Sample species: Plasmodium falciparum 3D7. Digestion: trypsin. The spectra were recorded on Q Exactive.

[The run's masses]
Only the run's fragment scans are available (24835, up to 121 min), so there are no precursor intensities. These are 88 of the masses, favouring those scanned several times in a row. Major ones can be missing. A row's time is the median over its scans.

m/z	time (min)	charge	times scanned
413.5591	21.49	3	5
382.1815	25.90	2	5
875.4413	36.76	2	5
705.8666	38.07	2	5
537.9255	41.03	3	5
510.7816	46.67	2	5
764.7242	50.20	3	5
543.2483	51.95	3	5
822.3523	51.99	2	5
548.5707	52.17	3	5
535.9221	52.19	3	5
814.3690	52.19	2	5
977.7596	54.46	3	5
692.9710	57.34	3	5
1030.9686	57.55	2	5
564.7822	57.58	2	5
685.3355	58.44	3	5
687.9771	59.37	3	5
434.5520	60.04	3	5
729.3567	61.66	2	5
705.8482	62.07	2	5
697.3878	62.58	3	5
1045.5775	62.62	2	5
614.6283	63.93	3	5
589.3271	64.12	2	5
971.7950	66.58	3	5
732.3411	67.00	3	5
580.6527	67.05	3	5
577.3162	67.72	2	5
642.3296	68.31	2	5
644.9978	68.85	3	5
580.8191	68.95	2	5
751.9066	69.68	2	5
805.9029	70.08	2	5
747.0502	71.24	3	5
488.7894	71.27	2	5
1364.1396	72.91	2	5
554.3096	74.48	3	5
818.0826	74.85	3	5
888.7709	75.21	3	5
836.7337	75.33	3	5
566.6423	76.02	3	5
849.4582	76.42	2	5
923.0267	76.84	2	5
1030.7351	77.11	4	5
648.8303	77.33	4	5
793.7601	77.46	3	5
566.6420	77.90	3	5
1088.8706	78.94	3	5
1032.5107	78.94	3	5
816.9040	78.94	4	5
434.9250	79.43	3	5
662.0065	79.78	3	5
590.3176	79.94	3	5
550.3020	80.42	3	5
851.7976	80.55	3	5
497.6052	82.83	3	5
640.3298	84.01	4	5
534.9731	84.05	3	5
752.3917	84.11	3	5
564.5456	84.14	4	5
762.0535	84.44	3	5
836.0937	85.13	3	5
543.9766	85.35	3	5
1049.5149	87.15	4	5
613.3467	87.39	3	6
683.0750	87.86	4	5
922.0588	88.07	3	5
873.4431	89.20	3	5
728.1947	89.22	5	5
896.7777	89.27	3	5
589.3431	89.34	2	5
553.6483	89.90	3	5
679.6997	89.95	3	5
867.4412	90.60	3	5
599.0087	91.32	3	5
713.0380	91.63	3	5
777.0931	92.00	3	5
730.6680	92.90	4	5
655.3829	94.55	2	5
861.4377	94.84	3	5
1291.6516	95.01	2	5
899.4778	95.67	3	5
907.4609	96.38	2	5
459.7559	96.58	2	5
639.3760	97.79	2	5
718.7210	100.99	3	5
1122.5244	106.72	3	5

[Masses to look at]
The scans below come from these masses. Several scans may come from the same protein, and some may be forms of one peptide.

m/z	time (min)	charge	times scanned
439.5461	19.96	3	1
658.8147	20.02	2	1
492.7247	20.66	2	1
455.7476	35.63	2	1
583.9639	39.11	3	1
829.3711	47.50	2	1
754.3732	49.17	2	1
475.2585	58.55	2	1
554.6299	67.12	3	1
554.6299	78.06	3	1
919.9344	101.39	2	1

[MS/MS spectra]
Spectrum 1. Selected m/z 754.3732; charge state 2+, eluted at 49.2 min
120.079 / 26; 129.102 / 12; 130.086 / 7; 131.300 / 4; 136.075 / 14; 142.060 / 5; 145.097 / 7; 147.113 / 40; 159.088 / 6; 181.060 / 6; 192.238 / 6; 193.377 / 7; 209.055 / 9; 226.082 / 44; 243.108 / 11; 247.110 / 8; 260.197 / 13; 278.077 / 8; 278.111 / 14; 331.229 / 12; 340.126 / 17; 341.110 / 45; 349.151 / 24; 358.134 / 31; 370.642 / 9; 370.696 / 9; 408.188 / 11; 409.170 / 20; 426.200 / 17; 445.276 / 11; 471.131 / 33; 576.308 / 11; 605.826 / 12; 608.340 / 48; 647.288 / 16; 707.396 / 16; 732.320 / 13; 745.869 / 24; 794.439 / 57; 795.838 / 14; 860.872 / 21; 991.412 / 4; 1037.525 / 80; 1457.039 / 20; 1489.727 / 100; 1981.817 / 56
Plausible peptides:
* QNDINESVYNAIK | 99%
Protein: EF-hand calcium-binding domain-containing protein, putative (PF3D7_1463900, Q8IKJ8)
Interpreted peaks:
147.113 → y1
260.197 → y2
445.276 → y4
608.340 → y5
794.439 → y7
1037.525 → y9
243.108 → b2
358.134 → b3
129.102 → y1-H2O
130.086 → y1-NH3
226.082 → b2-NH3
340.126 → b3-H2O
341.110 → b3-NH3
278.111 → internal YN
349.151 → internal YNA
136.075 → imm(Y)

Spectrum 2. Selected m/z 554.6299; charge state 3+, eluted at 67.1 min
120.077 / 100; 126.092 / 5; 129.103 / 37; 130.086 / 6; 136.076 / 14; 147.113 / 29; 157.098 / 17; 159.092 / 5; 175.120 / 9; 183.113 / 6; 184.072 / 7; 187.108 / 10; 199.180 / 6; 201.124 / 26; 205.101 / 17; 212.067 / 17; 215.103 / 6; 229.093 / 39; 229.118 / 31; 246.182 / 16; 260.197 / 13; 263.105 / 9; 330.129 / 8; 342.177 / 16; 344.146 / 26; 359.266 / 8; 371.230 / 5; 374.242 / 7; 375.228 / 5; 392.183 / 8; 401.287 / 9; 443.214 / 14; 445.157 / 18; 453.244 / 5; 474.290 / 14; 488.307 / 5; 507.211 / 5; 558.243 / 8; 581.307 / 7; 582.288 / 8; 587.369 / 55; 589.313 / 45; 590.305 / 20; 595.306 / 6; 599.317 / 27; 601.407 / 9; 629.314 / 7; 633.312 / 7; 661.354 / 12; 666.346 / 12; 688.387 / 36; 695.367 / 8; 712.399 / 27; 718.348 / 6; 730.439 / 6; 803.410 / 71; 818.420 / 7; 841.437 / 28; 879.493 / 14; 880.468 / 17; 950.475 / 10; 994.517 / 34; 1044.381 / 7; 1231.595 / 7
Plausible peptides:
* NNIKEIFDVDDLVK | 99%
Protein: EF-hand calcium-binding domain-containing protein, putative (PF3D7_1463900, Q8IKJ8)
Interpreted peaks:
147.113 → y1
246.182 → y2
359.266 → y3
474.290 → y4
589.313 → y5
688.387 → y6
803.410 → y7
950.475 → y8
229.093 → b2
342.177 → b3
599.317 → b5
712.399 → b6
129.103 → y1-H2O
130.086 → y1-NH3
212.067 → b2-NH3
453.244 → b4-NH3
581.307 → b5-H2O
582.288 → b5-NH3
695.367 → b6-NH3
330.129 → internal DVD
344.146 → internal DDL
371.230 → internal IKE
443.214 → internal VDDL
445.157 → internal DVDD

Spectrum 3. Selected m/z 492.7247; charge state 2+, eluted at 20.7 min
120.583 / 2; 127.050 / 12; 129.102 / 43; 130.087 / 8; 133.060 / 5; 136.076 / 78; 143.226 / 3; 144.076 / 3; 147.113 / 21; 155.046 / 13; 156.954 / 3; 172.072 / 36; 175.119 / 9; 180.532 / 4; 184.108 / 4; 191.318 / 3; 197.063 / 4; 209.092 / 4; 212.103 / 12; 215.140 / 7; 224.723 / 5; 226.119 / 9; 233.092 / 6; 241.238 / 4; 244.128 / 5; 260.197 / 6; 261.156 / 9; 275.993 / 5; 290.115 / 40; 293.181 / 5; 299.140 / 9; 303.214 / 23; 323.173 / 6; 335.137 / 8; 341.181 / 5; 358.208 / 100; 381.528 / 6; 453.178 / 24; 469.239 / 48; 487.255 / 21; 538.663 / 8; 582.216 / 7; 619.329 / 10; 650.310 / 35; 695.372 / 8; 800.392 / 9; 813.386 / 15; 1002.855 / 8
Plausible peptides:
* GNYYEPNK | 99%
Protein: EF-hand calcium-binding domain-containing protein, putative (PF3D7_1463900, Q8IKJ8)
Interpreted peaks:
147.113 → y1
261.156 → y2
358.208 → y3
487.255 → y4
244.128 → y4++
650.310 → y5
813.386 → y6
172.072 → b2
335.137 → b3
129.102 → y1-H2O
130.087 → y1-NH3
341.181 → y3-NH3
469.239 → y4-H2O
155.046 → b2-NH3
144.076 → a2
184.108 → internal PN-CO
212.103 → internal PN
136.076 → imm(Y)

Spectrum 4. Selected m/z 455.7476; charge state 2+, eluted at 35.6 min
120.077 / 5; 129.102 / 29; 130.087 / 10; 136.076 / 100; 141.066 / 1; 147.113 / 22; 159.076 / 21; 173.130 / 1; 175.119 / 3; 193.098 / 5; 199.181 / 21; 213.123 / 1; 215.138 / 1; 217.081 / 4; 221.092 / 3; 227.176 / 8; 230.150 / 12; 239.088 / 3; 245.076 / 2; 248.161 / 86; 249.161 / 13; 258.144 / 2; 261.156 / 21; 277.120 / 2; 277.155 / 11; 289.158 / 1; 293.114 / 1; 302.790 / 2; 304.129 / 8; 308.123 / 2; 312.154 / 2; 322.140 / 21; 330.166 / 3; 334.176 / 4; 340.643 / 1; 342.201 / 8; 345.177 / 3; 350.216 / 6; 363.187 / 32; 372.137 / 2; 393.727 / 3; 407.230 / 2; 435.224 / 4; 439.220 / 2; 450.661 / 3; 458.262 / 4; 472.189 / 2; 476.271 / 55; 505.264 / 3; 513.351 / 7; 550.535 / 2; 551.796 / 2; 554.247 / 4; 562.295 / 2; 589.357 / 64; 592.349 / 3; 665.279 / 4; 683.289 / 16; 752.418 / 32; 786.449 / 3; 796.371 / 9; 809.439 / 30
Plausible peptides:
* TGYLIDTK | 99%
Protein: EF-hand calcium-binding domain-containing protein, putative (PF3D7_1463900, Q8IKJ8)
Interpreted peaks:
147.113 → y1
248.161 → y2
363.187 → y3
476.271 → y4
589.357 → y5
752.418 → y6
809.439 → y7
159.076 → b2
322.140 → b3
435.224 → b4
129.102 → y1-H2O
130.087 → y1-NH3
230.150 → y2-H2O
345.177 → y3-H2O
458.262 → y4-H2O
141.066 → b2-H2O
304.129 → b3-H2O
407.230 → a4
193.098 → internal GY-CO
199.181 → internal LI-CO
217.081 → internal DT
221.092 → internal GY
227.176 → internal LI
249.161 → internal YL-CO
277.155 → internal YL
312.154 → internal IDT-H2O
330.166 → internal IDT
334.176 → internal GYL
342.201 → internal LID
505.264 → internal YLID
136.076 → imm(Y)

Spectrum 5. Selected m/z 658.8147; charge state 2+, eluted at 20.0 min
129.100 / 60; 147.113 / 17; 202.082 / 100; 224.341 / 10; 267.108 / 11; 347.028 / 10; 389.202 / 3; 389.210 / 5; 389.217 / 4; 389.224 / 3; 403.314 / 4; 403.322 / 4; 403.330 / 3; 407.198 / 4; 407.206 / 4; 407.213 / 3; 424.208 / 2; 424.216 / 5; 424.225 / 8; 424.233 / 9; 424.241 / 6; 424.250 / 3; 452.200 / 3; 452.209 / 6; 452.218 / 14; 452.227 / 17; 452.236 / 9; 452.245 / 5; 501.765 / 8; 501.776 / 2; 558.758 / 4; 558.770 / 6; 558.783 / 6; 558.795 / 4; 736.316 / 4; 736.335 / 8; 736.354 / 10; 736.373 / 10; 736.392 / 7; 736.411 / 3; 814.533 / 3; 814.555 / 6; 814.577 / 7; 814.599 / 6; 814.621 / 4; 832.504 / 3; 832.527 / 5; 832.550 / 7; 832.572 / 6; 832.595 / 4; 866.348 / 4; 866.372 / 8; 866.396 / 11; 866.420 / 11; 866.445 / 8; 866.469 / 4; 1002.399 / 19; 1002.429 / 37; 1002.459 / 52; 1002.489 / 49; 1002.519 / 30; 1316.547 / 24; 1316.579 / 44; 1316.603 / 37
Plausible peptides:
* SNIHEAFENQK | 95%
Protein: EF-hand calcium-binding domain-containing protein, putative (PF3D7_1463900, Q8IKJ8)
Interpreted peaks:
147.113 → y1
389.217 → y3
736.354 → y6
1002.459 → y8
202.082 → b2
452.227 → b4
424.208 → y7-H2O++
424.233 → a4

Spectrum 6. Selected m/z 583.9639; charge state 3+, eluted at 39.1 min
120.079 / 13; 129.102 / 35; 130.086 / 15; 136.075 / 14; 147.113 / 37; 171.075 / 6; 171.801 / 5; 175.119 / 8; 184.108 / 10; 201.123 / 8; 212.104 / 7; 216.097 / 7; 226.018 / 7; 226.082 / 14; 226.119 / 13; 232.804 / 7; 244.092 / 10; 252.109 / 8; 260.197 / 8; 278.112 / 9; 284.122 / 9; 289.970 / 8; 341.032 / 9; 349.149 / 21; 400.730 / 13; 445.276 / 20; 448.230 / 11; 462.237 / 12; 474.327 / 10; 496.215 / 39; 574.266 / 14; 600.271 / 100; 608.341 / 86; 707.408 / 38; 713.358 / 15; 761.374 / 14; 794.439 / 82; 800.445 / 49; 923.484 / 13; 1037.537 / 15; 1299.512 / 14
Relative to scan 1, this peptide measures about 242.14 Da heavier. Recurring here: that scan's y1, y2, y4, y5 and y7. Moved by the same mass: that scan's b3 to 600.271 (b5 here).
Plausible peptides:
* NKQNDINESVYNAIK | 99%
Protein: EF-hand calcium-binding domain-containing protein, putative (PF3D7_1463900, Q8IKJ8)
Interpreted peaks:
147.113 → y1
260.197 → y2
445.276 → y4
608.341 → y5
707.408 → y6
794.439 → y7
923.484 → y8
600.271 → b5
713.358 → b6
129.102 → y1-H2O
130.086 → y1-NH3
226.119 → b2-NH3
216.097 → internal NE-CO
226.082 → internal NE-H2O
244.092 → internal NE
278.112 → internal YN
349.149 → internal YNA
462.237 → internal YNAI
136.075 → imm(Y)

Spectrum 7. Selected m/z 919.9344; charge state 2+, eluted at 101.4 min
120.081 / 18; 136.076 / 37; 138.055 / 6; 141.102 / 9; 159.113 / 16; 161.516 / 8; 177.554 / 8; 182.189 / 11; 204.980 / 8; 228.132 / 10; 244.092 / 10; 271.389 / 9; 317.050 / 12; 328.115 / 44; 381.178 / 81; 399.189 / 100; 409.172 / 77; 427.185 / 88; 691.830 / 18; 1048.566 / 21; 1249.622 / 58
Plausible peptides:
* (pyro)-QESVYPSALNYFFYK | 60%
* something unlisted | 40%
Protein: EF-hand calcium-binding domain-containing protein, putative (PF3D7_1463900, Q8IKJ8), if the peptide is right
Interpreted peaks:
1249.622 → y10
328.115 → b3
427.185 → b4
409.172 → b4-H2O
399.189 → a4
228.132 → internal LN
120.081 → imm(F)
136.076 → imm(Y)

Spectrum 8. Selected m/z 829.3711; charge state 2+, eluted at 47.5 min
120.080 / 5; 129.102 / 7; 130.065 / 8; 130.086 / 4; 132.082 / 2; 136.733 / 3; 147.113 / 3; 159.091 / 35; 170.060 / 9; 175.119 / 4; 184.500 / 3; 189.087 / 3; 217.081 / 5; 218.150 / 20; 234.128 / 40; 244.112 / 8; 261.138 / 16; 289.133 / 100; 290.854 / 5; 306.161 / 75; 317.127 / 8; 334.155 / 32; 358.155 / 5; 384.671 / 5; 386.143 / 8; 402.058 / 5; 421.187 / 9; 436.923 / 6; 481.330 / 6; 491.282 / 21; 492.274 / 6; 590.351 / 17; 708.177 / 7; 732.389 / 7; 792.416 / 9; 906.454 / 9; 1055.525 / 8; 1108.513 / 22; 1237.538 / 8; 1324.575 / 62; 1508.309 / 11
Plausible peptides:
* WFSESDNSDVSSVAK | 99%
Protein: EF-hand calcium-binding domain-containing protein, putative (PF3D7_1463900, Q8IKJ8)
Interpreted peaks:
147.113 → y1
218.150 → y2
491.282 → y5
590.351 → y6
792.416 → y8
906.454 → y9
1108.513 → y11
1324.575 → y13
334.155 → b2
421.187 → b3
129.102 → y1-H2O
130.086 → y1-NH3
306.161 → a2
189.087 → internal SE-CO
217.081 → internal SE
120.080 → imm(F)
159.091 → imm(W)

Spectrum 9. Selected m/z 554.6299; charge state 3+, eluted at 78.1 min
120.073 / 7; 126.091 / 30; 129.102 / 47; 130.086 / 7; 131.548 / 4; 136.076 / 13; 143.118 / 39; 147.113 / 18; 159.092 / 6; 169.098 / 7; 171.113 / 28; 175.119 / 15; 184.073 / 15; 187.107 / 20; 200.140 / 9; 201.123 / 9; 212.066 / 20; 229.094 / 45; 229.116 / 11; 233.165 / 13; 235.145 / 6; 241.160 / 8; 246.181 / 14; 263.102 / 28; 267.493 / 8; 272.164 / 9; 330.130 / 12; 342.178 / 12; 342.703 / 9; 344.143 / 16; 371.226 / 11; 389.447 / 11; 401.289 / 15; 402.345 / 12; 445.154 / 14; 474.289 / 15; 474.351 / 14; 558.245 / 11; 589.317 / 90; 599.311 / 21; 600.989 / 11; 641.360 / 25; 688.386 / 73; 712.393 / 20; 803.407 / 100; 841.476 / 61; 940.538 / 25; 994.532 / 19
Same precursor as scan 2, but 11 min later. The peaks in common include scan 2's b5, b6, y1, y2, y4, y5, y6 and y7.
Plausible peptides:
* NNIKEIFDVDDLVK | 99%
Protein: EF-hand calcium-binding domain-containing protein, putative (PF3D7_1463900, Q8IKJ8)
Interpreted peaks:
147.113 → y1
246.181 → y2
474.289 → y4
589.317 → y5
688.386 → y6
803.407 → y7
229.094 → b2
342.178 → b3
599.311 → b5
712.393 → b6
129.102 → y1-H2O
130.086 → y1-NH3
212.066 → b2-NH3
201.123 → internal DL-CO
229.116 → internal DL
263.102 → internal FD
330.130 → internal DVD
344.143 → internal DDL
371.226 → internal IKE
445.154 → internal DVDD

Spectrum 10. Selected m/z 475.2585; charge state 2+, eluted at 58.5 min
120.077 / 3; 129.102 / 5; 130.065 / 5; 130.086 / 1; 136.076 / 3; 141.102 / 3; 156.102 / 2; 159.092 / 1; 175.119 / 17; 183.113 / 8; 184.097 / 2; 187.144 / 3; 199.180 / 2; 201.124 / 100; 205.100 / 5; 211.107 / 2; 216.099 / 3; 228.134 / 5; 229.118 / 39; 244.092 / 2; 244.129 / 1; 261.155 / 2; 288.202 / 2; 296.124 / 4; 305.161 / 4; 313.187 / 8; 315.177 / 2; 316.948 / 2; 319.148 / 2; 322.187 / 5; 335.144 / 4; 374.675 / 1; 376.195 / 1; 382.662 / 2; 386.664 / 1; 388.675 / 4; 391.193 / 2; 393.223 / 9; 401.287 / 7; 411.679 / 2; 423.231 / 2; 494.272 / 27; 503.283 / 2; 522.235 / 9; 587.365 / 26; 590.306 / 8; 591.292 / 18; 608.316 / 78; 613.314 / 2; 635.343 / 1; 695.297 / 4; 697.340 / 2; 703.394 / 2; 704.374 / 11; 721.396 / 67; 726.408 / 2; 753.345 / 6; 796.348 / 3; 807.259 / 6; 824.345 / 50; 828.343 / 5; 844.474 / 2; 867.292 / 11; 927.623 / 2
Plausible peptides:
* DLLNTAFR | 99%
Protein: EF-hand calcium-binding domain-containing protein, putative (PF3D7_1463900, Q8IKJ8)
Interpreted peaks:
175.119 → y1
322.187 → y2
393.223 → y3
494.272 → y4
608.316 → y5
721.396 → y6
229.118 → b2
305.161 → y2-NH3
376.195 → y3-NH3
590.306 → y5-H2O
591.292 → y5-NH3
703.394 → y6-H2O
704.374 → y6-NH3
211.107 → b2-H2O
201.124 → a2
216.099 → internal NT
228.134 → internal LN

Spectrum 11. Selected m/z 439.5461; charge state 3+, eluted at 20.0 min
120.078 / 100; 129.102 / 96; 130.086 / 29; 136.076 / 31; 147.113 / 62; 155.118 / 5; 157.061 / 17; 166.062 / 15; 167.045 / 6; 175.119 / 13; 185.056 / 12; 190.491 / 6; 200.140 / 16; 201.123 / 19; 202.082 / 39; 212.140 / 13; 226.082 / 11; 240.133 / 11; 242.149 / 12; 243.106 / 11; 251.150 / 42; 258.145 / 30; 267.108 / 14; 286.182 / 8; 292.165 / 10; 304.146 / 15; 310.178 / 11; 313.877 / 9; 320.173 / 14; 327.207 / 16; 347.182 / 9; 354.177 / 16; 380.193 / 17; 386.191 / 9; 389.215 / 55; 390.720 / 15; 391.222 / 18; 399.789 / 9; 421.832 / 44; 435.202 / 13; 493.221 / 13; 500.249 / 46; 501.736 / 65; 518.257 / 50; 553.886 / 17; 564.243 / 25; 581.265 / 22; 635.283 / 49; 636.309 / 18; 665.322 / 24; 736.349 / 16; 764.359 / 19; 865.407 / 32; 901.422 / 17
The same neutral mass as scan 5, in a different charge state and at about the same time. Shared peaks include scan 5's b2, y1 and y3.
Plausible peptides:
* SNIHEAFENQK | 99%
Protein: EF-hand calcium-binding domain-containing protein, putative (PF3D7_1463900, Q8IKJ8)
Interpreted peaks:
147.113 → y1
389.215 → y3
518.257 → y4
665.322 → y5
865.407 → y7
501.736 → y8++
202.082 → b2
581.265 → b5
129.102 → y1-H2O
130.086 → y1-NH3
258.145 → y2-NH3
500.249 → y4-H2O
493.221 → y8-NH3++
185.056 → b2-NH3
435.202 → b4-NH3
564.243 → b5-NH3
635.283 → b6-NH3
251.150 → internal IH
267.108 → internal HE
380.193 → internal IHE

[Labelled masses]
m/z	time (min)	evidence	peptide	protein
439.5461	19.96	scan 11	SNIHEAFENQK	EF-hand calcium-binding domain-containing protein, putative (Q8IKJ8)
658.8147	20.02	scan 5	SNIHEAFENQK	EF-hand calcium-binding domain-containing protein, putative (Q8IKJ8)
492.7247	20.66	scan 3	GNYYEPNK	EF-hand calcium-binding domain-containing protein, putative (Q8IKJ8)
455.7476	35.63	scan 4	TGYLIDTK	EF-hand calcium-binding domain-containing protein, putative (Q8IKJ8)
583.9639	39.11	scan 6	NKQNDINESVYNAIK	EF-hand calcium-binding domain-containing protein, putative (Q8IKJ8)
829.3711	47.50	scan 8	WFSESDNSDVSSVAK	EF-hand calcium-binding domain-containing protein, putative (Q8IKJ8)
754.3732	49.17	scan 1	QNDINESVYNAIK	EF-hand calcium-binding domain-containing protein, putative (Q8IKJ8)
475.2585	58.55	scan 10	DLLNTAFR	EF-hand calcium-binding domain-containing protein, putative (Q8IKJ8)
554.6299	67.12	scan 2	NNIKEIFDVDDLVK	EF-hand calcium-binding domain-containing protein, putative (Q8IKJ8)
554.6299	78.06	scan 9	NNIKEIFDVDDLVK	EF-hand calcium-binding domain-containing protein, putative (Q8IKJ8)
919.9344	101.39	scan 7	(pyro)-QESVYPSALNYFFYK (uncertain)	EF-hand calcium-binding domain-containing protein, putative (Q8IKJ8), if the peptide is right

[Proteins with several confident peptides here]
- Scans 1, 2, 3, 4, 5, 6, 8, 9, 10 and 11: 8 peptides of EF-hand calcium-binding domain-containing protein, putative (PF3D7_1463900, Q8IKJ8). These scans cover residues 140-147, 355-369, 378-391, 401-411, 483-490, 575-589 and 846-853 of its 1071 residues. Scan 7 may belong here too.